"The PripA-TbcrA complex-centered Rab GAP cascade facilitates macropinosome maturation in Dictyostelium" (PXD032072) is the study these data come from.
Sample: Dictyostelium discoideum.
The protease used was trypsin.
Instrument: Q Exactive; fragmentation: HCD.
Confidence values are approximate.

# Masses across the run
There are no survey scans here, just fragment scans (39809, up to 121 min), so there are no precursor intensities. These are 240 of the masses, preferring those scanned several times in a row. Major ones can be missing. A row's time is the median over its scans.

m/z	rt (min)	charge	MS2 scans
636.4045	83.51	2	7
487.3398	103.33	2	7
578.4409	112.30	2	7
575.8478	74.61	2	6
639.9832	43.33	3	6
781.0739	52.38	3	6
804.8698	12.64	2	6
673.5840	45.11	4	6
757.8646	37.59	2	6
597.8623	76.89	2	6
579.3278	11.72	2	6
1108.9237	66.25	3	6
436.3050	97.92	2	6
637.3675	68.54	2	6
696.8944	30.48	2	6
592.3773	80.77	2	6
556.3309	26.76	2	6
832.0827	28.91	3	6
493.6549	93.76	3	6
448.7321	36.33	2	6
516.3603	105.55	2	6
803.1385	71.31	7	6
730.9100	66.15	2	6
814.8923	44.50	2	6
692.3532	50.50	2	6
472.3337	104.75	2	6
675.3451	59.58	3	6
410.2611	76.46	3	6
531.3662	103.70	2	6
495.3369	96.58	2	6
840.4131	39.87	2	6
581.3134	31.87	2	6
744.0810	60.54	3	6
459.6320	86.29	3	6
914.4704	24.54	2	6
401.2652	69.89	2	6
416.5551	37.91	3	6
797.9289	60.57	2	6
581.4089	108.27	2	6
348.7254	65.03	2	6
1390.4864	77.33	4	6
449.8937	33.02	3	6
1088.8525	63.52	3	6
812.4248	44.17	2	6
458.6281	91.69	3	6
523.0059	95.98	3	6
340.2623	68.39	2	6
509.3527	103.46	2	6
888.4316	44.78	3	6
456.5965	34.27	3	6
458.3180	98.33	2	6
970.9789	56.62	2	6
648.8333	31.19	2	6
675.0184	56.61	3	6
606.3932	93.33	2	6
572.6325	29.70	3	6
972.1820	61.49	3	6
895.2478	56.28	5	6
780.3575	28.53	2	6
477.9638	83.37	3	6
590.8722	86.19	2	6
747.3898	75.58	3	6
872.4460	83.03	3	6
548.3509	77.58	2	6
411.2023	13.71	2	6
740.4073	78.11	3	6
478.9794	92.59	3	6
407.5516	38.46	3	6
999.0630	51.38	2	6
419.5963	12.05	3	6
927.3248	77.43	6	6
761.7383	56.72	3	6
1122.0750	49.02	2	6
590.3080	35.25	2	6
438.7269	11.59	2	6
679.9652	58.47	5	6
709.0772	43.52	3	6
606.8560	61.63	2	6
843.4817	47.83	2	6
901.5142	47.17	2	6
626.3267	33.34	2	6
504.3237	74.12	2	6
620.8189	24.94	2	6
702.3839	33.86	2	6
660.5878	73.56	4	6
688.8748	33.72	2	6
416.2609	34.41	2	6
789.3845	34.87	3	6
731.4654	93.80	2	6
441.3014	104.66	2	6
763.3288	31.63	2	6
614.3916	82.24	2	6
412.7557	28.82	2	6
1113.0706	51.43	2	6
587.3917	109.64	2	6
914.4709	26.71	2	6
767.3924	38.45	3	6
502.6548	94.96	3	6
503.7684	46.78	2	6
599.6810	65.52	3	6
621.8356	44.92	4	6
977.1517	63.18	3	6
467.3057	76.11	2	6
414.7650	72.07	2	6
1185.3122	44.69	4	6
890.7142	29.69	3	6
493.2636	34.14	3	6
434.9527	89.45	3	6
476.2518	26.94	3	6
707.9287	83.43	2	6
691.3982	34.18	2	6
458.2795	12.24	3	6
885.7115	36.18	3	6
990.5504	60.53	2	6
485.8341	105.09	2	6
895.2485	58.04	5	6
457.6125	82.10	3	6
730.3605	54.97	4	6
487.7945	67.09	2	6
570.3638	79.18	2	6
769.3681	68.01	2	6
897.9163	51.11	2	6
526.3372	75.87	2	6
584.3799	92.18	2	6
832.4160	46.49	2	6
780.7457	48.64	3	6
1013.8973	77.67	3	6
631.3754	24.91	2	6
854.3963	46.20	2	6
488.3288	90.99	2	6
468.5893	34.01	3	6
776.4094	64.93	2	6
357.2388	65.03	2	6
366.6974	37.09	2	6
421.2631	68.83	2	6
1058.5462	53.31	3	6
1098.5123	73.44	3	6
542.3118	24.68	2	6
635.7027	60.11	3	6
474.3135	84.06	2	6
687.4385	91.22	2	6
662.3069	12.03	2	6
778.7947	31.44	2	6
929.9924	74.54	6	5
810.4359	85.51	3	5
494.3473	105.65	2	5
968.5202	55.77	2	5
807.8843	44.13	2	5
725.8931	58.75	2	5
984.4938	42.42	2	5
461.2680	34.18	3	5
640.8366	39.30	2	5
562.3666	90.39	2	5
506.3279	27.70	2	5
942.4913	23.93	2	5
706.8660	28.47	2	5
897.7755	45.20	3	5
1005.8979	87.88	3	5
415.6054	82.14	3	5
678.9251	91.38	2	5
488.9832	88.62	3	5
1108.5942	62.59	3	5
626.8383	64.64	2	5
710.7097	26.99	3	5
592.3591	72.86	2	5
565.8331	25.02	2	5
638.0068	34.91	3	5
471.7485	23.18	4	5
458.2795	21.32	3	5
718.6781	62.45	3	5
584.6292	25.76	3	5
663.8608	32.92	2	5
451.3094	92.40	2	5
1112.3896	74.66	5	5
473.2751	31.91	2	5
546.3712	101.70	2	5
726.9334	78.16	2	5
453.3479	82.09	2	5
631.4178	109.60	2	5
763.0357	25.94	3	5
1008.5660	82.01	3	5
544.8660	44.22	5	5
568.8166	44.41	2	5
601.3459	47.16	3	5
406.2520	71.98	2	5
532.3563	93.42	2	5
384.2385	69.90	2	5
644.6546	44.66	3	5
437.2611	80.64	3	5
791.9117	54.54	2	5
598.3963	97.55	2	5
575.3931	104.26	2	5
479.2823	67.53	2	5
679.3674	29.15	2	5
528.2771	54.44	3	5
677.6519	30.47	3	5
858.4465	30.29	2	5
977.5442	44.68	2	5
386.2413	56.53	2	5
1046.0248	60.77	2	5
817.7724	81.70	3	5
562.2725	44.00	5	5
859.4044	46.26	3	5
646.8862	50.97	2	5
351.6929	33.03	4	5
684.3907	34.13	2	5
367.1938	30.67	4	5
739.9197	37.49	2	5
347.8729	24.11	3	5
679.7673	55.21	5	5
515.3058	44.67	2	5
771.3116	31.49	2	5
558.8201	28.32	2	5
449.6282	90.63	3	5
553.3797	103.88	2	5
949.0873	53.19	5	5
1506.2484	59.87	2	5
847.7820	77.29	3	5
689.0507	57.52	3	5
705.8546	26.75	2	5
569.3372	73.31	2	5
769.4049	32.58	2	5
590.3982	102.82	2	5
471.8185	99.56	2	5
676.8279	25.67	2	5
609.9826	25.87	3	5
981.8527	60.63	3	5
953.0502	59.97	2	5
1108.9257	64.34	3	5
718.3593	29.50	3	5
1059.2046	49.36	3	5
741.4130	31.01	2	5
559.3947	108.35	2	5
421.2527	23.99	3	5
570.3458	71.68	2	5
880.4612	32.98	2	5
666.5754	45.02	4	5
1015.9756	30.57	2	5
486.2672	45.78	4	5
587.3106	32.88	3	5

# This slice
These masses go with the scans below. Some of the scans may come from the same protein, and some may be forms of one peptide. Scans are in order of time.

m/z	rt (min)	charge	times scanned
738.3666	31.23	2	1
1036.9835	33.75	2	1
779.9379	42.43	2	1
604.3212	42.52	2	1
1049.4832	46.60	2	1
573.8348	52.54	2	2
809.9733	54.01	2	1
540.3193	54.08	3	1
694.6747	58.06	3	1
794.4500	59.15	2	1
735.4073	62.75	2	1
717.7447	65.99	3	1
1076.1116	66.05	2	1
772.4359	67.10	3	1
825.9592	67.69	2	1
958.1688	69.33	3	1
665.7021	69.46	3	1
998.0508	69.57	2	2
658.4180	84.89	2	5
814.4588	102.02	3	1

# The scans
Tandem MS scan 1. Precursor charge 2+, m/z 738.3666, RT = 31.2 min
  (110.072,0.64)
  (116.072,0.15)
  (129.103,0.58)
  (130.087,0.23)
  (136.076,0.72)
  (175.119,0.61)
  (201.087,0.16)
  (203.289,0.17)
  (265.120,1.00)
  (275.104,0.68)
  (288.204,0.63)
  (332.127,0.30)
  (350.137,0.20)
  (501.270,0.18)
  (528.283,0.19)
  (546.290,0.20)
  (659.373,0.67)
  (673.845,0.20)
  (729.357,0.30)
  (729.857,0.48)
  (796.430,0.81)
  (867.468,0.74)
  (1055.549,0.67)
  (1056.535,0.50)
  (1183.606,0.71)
Annotated peaks: 175.12: y1 | 288.20: y2 | 546.29: y4 | 659.37: y5 | 796.43: y6 | 867.47: y7 | 1055.55: y9 | 528.28: y9++ | 1183.61: y11 | 673.85: y12++ | 350.14: b3 | 275.10: b2-H2O | 332.13: b3-H2O | 265.12: a2 | 729.36: p-H2O++ | 729.86: p-NH3++ | 110.07: imm H | 136.08: imm Y
Sequence: EYGASTAHLEELR, 99%
Source protein: ATP synthase F(1) complex catalytic subunit beta, mitochondrial (atp5f1b, Q55CS9)

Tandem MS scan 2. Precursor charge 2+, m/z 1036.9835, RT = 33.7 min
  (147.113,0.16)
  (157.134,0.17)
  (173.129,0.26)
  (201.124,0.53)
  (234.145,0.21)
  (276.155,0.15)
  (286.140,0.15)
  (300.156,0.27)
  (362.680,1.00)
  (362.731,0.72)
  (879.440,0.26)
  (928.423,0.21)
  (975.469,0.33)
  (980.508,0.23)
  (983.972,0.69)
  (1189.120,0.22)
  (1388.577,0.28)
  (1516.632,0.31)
Annotated peaks: 147.11: y1 | 234.15: y2 | 928.42: y8 | 1516.63: y13 | 201.12: b2 | 173.13: a2
Sequence: SLLDKESNEESTEVDYSK, 90%
Source protein: ATP synthase F(1) complex catalytic subunit beta, mitochondrial (atp5f1b, Q55CS9)

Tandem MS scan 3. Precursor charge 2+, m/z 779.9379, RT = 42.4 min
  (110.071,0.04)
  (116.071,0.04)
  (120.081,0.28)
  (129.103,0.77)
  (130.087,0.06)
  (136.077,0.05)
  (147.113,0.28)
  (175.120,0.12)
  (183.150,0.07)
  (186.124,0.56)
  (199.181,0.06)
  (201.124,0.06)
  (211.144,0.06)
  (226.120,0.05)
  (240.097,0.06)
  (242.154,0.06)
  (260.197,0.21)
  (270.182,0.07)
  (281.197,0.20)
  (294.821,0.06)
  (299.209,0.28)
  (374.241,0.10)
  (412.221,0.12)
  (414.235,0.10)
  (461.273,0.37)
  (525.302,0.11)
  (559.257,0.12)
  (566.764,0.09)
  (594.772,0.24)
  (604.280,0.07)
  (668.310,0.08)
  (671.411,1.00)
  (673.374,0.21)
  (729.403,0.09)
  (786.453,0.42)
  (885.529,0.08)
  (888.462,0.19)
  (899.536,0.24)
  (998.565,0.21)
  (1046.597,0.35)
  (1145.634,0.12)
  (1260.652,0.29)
Annotated peaks: 147.11: y1 | 260.20: y2 | 374.24: y3 | 461.27: y4 | 671.41: y6 | 998.57: y9 | 1145.63: y10 | 1260.65: y11 | 186.12: b2 | 299.21: b3 | 414.24: b4 | 888.46: b8 | 129.10: y1-H2O | 130.09: y1-NH3 | 281.20: b3-H2O | 183.15: int. PI-CO | 201.12: int. IS | 211.14: int. PI | 412.22: int. PISN | 525.30: int. PISNI | 120.08: imm F
Sequence: GKIDFNNVPISNIK, 99%
Source protein: ATP synthase F(1) complex catalytic subunit beta, mitochondrial (atp5f1b, Q55CS9)

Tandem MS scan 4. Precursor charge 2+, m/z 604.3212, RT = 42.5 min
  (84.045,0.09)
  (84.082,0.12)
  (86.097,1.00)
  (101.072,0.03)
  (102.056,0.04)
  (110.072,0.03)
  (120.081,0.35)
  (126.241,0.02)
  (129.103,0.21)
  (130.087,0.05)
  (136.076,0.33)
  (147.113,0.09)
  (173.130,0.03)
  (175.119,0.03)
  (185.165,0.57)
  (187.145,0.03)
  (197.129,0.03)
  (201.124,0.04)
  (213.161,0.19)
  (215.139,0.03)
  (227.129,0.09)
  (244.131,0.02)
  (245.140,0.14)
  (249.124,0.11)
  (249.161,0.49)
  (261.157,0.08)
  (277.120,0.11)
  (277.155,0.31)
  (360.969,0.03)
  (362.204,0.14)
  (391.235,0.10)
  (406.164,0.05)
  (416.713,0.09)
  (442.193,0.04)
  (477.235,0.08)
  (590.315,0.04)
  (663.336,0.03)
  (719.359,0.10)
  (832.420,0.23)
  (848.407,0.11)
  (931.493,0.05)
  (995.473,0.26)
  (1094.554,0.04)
Annotated peaks: 147.11: y1 | 261.16: y2 | 362.20: y3 | 477.24: y4 | 590.32: y5 | 719.36: y6 | 848.41: y7 | 995.47: y8 | 1094.55: y9 | 213.16: b2 | 129.10: y1-H2O | 130.09: y1-NH3 | 244.13: y2-NH3 | 185.17: a2 | 249.12: int. FE-CO | 277.12: int. FE | 406.16: int. FEE | 84.05: imm E-H2O | 84.08: imm K-NH3 | 86.10: imm L/I | 102.06: imm E | 120.08: imm F
Sequence: IVFEELDTNK, 99%
Source protein: Mitochondrial substrate carrier family protein C (mcfC, B0G159)

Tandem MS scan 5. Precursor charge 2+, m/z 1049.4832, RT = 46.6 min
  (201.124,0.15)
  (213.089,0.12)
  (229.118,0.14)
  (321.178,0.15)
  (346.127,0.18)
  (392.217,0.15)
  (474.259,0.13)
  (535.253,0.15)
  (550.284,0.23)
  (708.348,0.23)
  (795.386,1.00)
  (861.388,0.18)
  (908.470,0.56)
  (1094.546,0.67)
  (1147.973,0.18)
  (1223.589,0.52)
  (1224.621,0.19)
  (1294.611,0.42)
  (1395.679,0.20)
Annotated peaks: 321.18: y3 | 392.22: y4 | 550.28: y6 | 708.35: y8 | 795.39: y9 | 908.47: y10 | 1094.55: y11 | 1223.59: y12 | 1294.61: y13 | 1395.68: y14 | 229.12: b2 | 201.12: a2 | 346.13: int. TED
Sequence: VETEDETAEWLSGTSAASSK, 99%
Source protein: Translocon-associated protein subunit alpha (ssr1, Q54R45)

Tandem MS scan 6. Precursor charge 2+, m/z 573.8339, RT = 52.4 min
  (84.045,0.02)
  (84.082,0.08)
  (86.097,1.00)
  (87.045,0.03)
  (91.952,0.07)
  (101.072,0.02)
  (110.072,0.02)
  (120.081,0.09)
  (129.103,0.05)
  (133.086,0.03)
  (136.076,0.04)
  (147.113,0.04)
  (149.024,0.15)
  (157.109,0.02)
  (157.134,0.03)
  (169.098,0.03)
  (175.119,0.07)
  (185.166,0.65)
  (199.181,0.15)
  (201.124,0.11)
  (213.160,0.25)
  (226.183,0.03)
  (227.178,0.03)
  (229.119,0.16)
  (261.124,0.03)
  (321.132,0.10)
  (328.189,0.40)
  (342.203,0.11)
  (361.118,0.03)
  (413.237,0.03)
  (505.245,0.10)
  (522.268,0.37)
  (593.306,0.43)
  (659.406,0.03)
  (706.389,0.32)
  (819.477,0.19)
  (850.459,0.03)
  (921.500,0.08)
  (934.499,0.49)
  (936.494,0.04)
Annotated peaks: 175.12: y1 | 522.27: y4 | 593.31: y5 | 706.39: y6 | 819.48: y7 | 934.50: y8 | 213.16: b2 | 328.19: b3 | 157.11: y1-H2O | 505.25: y4-NH3 | 185.17: a2 | 169.10: int. AP | 199.18: int. LL-CO | 201.12: int. ID-CO | 227.18: int. LL | 229.12: int. ID | 261.12: int. PY | 342.20: int. IDL | 413.24: int. DLLA | 86.10: imm L/I | 136.08: imm Y
Sequence: VIDLLAPYSR, 99%
Source protein: ATP synthase F(1) complex catalytic subunit beta, mitochondrial (atp5f1b, Q55CS9)

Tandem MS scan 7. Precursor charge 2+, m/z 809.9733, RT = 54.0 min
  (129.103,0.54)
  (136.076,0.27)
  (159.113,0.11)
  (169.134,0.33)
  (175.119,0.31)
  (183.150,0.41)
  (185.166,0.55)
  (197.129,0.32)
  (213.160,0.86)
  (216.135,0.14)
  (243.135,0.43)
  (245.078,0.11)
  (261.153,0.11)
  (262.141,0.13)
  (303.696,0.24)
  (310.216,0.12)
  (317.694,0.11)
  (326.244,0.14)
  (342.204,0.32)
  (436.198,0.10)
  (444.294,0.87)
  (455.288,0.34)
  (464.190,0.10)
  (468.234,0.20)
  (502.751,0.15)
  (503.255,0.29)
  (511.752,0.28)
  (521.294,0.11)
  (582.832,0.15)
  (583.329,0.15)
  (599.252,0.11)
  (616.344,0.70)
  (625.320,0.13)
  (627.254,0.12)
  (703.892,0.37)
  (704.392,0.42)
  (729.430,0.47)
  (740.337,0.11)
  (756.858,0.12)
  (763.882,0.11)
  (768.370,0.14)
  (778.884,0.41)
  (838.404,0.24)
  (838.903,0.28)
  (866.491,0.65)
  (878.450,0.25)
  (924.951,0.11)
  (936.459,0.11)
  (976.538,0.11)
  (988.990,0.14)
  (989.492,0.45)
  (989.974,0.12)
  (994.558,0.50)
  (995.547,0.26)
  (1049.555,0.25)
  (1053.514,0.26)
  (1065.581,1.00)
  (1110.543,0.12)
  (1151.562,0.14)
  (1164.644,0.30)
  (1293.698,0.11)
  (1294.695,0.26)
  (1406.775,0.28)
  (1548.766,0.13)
Annotated peaks: 175.12: y1 | 444.29: y4 | 616.34: y6 | 729.43: y7 | 866.49: y8 | 994.56: y9 | 1065.58: y10 | 1164.64: y11 | 582.83: y11++ | 1293.70: y12 | 1406.78: y13 | 703.89: y13++ | 213.16: b2 | 326.24: b3 | 455.29: b4 | 976.54: y9-H2O | 185.17: a2 | 243.14: int. LE | 342.20: int. VLE | 583.33: y11++ isotope | 704.39: y13++ isotope
Sequence: LVLEVAQHLGDGIVR, 99%
Source protein: ATP synthase F(1) complex catalytic subunit beta, mitochondrial (atp5f1b, Q55CS9)

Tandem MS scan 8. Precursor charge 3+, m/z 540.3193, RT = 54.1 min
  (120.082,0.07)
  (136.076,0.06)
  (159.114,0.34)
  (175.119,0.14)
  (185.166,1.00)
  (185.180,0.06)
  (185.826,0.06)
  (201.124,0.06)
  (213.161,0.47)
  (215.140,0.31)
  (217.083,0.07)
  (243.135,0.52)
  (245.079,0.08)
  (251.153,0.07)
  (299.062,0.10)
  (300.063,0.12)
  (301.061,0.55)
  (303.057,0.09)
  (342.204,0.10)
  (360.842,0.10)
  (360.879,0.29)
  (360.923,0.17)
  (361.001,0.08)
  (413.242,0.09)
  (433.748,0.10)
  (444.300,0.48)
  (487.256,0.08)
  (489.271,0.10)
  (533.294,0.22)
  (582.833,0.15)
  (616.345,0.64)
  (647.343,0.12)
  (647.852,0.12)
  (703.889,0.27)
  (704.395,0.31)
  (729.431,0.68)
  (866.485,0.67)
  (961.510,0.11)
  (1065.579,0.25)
The same neutral mass as scan 7, in a different charge state and at about the same time. Recurring here: scan 7's y1, y4, y6, y7, y8, y10, y11++ and y13++.
Annotated peaks: 175.12: y1 | 444.30: y4 | 616.35: y6 | 729.43: y7 | 866.49: y8 | 433.75: y8++ | 1065.58: y10 | 533.29: y10++ | 582.83: y11++ | 647.34: y12++ | 703.89: y13++ | 213.16: b2 | 489.27: y9-NH3++ | 185.17: a2 | 215.14: int. LE-CO | 243.14: int. LE | 251.15: int. HL | 342.20: int. VLE | 413.24: int. LEVA | 704.40: y13++ isotope
Sequence: LVLEVAQHLGDGIVR, 99%
Source protein: ATP synthase F(1) complex catalytic subunit beta, mitochondrial (atp5f1b, Q55CS9)

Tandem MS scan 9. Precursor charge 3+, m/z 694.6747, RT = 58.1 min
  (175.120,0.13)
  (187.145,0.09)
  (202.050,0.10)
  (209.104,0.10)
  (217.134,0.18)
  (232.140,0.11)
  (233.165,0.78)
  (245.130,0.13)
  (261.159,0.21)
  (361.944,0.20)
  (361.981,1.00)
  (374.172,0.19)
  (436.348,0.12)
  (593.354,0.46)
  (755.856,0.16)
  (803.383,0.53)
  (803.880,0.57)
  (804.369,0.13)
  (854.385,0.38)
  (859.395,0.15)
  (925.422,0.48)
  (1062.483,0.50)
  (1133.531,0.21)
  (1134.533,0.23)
Annotated peaks: 175.12: y1 | 232.14: y2 | 854.39: y7 | 925.42: y8 | 1062.48: y9 | 1133.53: y10 | 803.38: y14++ | 261.16: b2 | 233.17: a2 | 209.10: int. AH | 217.13: int. PF-CO | 245.13: int. PF | 374.17: int. PFE | 803.88: y14++ isotope | 1134.53: y10 isotope
Sequence: FLSQPFEVAHAFTNMEGR via the M+1 peak, 90%
Source protein: ATP synthase F(1) complex catalytic subunit beta, mitochondrial (atp5f1b, Q55CS9)

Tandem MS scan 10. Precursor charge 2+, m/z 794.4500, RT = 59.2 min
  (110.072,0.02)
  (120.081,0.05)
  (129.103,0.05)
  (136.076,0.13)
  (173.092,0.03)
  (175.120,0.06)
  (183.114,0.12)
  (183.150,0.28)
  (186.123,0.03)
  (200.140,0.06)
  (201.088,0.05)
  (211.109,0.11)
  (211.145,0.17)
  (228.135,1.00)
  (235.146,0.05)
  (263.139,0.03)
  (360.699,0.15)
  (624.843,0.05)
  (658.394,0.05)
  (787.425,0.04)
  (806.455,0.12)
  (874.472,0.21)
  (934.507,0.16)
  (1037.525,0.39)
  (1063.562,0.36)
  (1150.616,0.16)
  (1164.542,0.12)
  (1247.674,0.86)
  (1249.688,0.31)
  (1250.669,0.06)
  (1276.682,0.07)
Annotated peaks: 175.12: y1 | 658.39: y5 | 787.43: y6 | 874.47: y7 | 1037.53: y8 | 1150.62: y9 | 1247.67: y10 | 228.14: b2 | 211.11: b2-NH3 | 200.14: a2 | 183.15: int. IP-CO | 211.15: int. IP | 136.08: imm Y
Sequence: LNIPLYSEQELIR, 99%
Source protein: Mitochondrial substrate carrier family protein C (mcfC, B0G159)

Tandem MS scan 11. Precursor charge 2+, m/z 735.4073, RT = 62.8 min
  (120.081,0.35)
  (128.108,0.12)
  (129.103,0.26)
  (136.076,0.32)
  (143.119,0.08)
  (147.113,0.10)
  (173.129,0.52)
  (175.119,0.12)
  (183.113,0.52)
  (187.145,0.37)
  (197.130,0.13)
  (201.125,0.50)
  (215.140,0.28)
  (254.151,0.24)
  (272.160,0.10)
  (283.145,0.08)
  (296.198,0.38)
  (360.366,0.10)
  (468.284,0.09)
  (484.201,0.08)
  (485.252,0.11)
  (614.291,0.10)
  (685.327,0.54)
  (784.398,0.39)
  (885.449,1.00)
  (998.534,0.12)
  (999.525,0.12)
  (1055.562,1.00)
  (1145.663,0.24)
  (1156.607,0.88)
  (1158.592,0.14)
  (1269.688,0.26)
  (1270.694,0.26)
Annotated peaks: 175.12: y1 | 485.25: y3 | 614.29: y4 | 685.33: y5 | 784.40: y6 | 885.45: y7 | 998.53: y8 | 1055.56: y9 | 1156.61: y10 | 1269.69: y11 | 201.13: b2 | 183.11: b2-H2O | 296.20: b3-H2O | 173.13: a2 | 187.15: int. TL-CO | 197.13: int. TL-H2O | 215.14: int. TL | 254.15: int. LTG-H2O | 272.16: int. LTG | 120.08: imm F | 136.08: imm Y | 1270.69: y11 isotope
Sequence: VTLTGLTVAEYFR, 99%
Source protein: ATP synthase F(1) complex catalytic subunit beta, mitochondrial (atp5f1b, Q55CS9)

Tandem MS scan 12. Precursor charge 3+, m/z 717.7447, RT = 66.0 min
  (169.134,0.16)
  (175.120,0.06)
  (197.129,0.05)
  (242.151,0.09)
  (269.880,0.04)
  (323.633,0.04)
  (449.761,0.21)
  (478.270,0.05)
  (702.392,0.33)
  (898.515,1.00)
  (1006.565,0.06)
Annotated peaks: 175.12: y1 | 702.39: y7 | 898.52: y9 | 449.76: y9++ | 242.15: b3 | 1006.57: b11-NH3 | 169.13: int. VP-CO | 197.13: int. VP
Sequence: GALVLNTGSPLMVPVGQATLGR, 60%
Source protein: ATP synthase F(1) complex catalytic subunit beta, mitochondrial (atp5f1b, Q55CS9), if the peptide is right

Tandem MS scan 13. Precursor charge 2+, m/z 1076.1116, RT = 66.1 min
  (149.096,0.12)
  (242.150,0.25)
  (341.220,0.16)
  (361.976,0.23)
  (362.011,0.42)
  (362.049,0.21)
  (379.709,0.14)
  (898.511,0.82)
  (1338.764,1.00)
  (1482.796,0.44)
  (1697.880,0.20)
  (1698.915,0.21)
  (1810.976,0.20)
Annotated peaks: 898.51: y9 | 1338.76: y13 | 1482.80: y15 | 1697.88: y17 | 1810.98: y18 | 242.15: b3 | 341.22: b4
Sequence: GALVLNTGSPLMVPVGQATLGR, 90%
Source protein: ATP synthase F(1) complex catalytic subunit beta, mitochondrial (atp5f1b, Q55CS9)

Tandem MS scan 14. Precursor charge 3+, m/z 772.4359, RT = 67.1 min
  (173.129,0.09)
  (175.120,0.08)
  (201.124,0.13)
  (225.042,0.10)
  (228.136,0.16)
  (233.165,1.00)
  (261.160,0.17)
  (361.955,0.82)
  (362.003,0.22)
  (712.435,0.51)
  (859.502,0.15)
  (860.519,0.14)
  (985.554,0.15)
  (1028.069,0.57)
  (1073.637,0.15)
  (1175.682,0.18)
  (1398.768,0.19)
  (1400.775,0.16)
Annotated peaks: 175.12: y1 | 712.44: y6 | 859.50: y7 | 1073.64: y9 | 1398.77: y12 | 1028.07: y20++ | 261.16: b2 | 233.17: a2 | 173.13: int. IS-CO | 201.12: int. IS | 228.14: int. VAG
Sequence: FISGSVAGVVSHTTLFPLEVVR, 90%
Source protein: Mitochondrial substrate carrier family protein C (mcfC, B0G159)

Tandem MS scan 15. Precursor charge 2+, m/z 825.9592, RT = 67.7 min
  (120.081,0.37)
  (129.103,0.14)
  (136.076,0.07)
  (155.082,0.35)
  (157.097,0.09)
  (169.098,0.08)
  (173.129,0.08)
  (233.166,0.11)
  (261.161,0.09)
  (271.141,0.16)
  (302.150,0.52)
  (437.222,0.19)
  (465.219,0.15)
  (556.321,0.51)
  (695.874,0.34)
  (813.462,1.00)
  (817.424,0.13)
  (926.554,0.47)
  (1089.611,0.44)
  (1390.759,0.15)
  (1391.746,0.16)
Annotated peaks: 556.32: y5 | 813.46: y8 | 926.55: y9 | 1089.61: y10 | 1390.76: y13 | 695.87: y13++ | 261.16: b2 | 233.17: a2 | 155.08: int. PG | 169.10: int. PA | 302.15: int. FPG | 465.22: int. PGFY | 120.08: imm F | 136.08: imm Y
Sequence: IFPGFYIGSLPAVNR, 90%
Source protein: Probable dual specificity protein phosphatase DDB_G0281963 (DDB_G0281963, Q54T76)

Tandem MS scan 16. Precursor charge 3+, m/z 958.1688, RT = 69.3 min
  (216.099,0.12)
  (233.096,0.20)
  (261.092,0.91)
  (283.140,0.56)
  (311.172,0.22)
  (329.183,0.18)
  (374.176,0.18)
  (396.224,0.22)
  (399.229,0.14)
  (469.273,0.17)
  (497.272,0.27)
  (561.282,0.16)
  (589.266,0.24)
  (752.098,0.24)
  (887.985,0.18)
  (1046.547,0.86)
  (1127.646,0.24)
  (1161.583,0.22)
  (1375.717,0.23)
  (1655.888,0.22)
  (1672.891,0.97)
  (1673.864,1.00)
Annotated peaks: 561.28: y4 | 1046.55: y8 | 1161.58: y9 | 1375.72: y11 | 1672.89: y14 | 261.09: b2 | 374.18: b3 | 589.27: b5 | 233.10: a2 | 216.10: int. SQ | 311.17: int. ISQ-H2O | 329.18: int. ISQ | 399.23: int. LTPS
Sequence: MEISQIPAN[Deamidated]LTPSLTIDPIQFNHYK via the M+1 peak, 45%; alternatively MEISQIPANLTPSLTIDPIQFNHYK via the M+2 peak, 40%
A deamidated peptide is hard to tell from a heavier isotope of the unmodified one.
Source protein: Uncharacterized protein (DDB_G0280759, Q54UX5)

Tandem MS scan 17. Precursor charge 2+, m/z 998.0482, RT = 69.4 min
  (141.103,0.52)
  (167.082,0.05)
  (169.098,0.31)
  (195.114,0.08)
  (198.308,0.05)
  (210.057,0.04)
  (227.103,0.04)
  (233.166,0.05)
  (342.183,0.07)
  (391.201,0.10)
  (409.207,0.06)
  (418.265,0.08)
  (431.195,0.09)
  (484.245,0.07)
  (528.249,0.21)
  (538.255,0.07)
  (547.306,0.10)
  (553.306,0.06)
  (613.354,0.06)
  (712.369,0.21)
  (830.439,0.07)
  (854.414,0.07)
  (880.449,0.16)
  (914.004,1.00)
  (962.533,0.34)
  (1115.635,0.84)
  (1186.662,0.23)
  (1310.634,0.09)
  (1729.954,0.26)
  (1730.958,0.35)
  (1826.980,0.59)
Annotated peaks: 418.27: y4 | 547.31: y5 | 1115.64: y11 | 1186.66: y12 | 1729.95: y17 | 1826.98: y18 | 914.00: y18++ | 962.53: y19++ | 169.10: b2 | 880.45: b9 | 141.10: a2 | 195.11: int. PP | 342.18: int. PPF | 431.20: int. PFAD | 528.25: int. PPFAD | 1730.96: y17 isotope
Sequence: APPPFADLAPSASILETGIK, 90%
Source protein: ATP synthase F(1) complex catalytic subunit beta, mitochondrial (atp5f1b, Q55CS9)

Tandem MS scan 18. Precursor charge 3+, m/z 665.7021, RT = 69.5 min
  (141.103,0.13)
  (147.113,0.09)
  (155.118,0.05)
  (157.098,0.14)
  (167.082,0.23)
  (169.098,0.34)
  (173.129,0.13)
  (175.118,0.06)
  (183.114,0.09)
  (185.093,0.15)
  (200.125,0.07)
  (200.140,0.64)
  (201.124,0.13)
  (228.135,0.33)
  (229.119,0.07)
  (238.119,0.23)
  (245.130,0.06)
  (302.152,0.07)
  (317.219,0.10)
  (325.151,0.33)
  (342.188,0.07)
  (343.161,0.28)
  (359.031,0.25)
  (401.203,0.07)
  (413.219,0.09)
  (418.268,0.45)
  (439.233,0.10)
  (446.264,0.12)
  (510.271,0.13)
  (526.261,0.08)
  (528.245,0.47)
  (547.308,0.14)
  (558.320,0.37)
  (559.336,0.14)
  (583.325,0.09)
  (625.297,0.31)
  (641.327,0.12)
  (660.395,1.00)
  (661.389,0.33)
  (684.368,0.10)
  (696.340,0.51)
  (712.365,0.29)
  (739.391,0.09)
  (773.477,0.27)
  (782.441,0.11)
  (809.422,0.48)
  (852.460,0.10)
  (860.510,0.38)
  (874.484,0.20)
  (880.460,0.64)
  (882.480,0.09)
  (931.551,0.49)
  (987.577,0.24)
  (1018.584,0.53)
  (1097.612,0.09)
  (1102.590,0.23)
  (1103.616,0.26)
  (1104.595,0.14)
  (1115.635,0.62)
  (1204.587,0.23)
Same neutral mass as scan 17, in a different charge state and at about the same time. Recurring here: that scan's b2, b9, y4, y5 and y11.
Annotated peaks: 147.11: y1 | 317.22: y3 | 418.27: y4 | 547.31: y5 | 660.40: y6 | 773.48: y7 | 860.51: y8 | 931.55: y9 | 1018.58: y10 | 1115.64: y11 | 558.32: y11++ | 169.10: b2 | 510.27: b5 | 696.34: b7 | 809.42: b8 | 880.46: b9 | 201.12: y4-NH3++ | 1097.61: y11-H2O | 141.10: a2 | 852.46: a9 | 157.10: int. PS-CO | 167.08: int. PS-H2O | 185.09: int. PS | 229.12: int. DL | 245.13: int. PF | 343.16: int. PSAS | 401.20: int. LETG | 413.22: int. PPFA | 439.23: int. PPPF | 528.25: int. PPFAD | 625.30: int. PPPFAD | 641.33: int. PPFADL
Sequence: APPPFADLAPSASILETGIK, 99%
Source protein: ATP synthase F(1) complex catalytic subunit beta, mitochondrial (atp5f1b, Q55CS9)

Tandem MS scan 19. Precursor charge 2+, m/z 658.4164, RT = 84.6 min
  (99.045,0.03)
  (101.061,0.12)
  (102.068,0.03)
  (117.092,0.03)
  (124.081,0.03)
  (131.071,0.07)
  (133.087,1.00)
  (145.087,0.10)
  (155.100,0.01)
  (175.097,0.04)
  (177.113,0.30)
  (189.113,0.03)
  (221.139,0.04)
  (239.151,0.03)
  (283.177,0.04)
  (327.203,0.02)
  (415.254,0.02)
Annotated peaks: no assignments
Sequence: no peptide assigned

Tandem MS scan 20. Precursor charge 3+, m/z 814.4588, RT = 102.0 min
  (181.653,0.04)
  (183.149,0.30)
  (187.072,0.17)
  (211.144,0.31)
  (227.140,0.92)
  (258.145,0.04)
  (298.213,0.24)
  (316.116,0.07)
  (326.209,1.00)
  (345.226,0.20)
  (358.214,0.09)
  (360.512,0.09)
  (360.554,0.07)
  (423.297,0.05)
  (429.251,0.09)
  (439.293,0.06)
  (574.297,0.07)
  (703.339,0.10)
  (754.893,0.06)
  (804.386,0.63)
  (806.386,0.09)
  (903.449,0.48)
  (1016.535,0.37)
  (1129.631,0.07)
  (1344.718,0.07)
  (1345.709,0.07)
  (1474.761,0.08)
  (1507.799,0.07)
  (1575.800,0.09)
Annotated peaks: 345.23: y3 | 574.30: y5 | 703.34: y6 | 804.39: y7 | 903.45: y8 | 1016.54: y9 | 1129.63: y10 | 1344.72: y12 | 227.14: b2 | 326.21: b3 | 439.29: b4 | 298.21: a3 | 183.15: int. LP-CO | 211.14: int. LP | 358.21: int. PIF | 423.30: int. LVLP | 429.25: int. PIFA | 1345.71: y12 isotope
Sequence: [Acetyl]-ALVLPIFATENTLLVTENDLGR, 90%
Source protein: Uncharacterized protein (DDB_G0280759, Q54UX5)

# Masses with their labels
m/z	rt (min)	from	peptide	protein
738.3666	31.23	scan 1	EYGASTAHLEELR	atp5f1b
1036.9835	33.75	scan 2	SLLDKESNEESTEVDYSK	atp5f1b
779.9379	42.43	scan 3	GKIDFNNVPISNIK	atp5f1b
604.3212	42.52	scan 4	IVFEELDTNK	mcfC
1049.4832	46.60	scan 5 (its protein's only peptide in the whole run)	VETEDETAEWLSGTSAASSK	ssr1 (rests on one peptide)
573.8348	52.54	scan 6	VIDLLAPYSR	atp5f1b
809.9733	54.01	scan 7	LVLEVAQHLGDGIVR	atp5f1b
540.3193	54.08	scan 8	LVLEVAQHLGDGIVR	atp5f1b
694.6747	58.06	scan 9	FLSQPFEVAHAFTNMEGR via the M+1 peak	atp5f1b
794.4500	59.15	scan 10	LNIPLYSEQELIR	mcfC
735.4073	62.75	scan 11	VTLTGLTVAEYFR	atp5f1b
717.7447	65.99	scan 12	GALVLNTGSPLMVPVGQATLGR (uncertain)	atp5f1b, if the peptide is right
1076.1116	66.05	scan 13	GALVLNTGSPLMVPVGQATLGR	atp5f1b
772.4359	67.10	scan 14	FISGSVAGVVSHTTLFPLEVVR	mcfC
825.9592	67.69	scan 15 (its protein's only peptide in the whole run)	IFPGFYIGSLPAVNR	DDB_G0281963 (rests on one peptide)
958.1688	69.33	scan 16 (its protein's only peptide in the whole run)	MEISQIPAN[Deamidated]LTPSLTIDPIQFNHYK via the M+1 peak (uncertain)	Uncharacterized protein (Q54UX5) (rests on one peptide)
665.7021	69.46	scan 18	APPPFADLAPSASILETGIK	atp5f1b
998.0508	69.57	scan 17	APPPFADLAPSASILETGIK	atp5f1b
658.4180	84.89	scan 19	probably an ethoxylated polymer, one of a series with steps of C2H4O	-
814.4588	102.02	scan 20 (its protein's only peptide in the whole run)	[Acetyl]-ALVLPIFATENTLLVTENDLGR	Uncharacterized protein (Q54UX5) (rests on one peptide)

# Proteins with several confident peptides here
- Scans 1, 2, 3, 6, 7, 8, 9, 11, 13, 17 and 18: 9 peptides of ATP synthase F(1) complex catalytic subunit beta, mitochondrial (atp5f1b, Q55CS9). These scans cover residues 58-75, 131-159, 172-193, 219-248, 332-344, 513-530 and 619-631 of its 651 residues. Scan 12 may belong here too.
- Scans 4, 10 and 14: 3 peptides of Mitochondrial substrate carrier family protein C (mcfC, B0G159). These scans cover residues 80-89, 105-117 and 282-303 of its 472 residues.
- Scans 16 and 20: 2 peptides of Uncharacterized protein (DDB_G0280759, Q54UX5). These scans cover residues 2-23 and 249-273 of its 476 residues.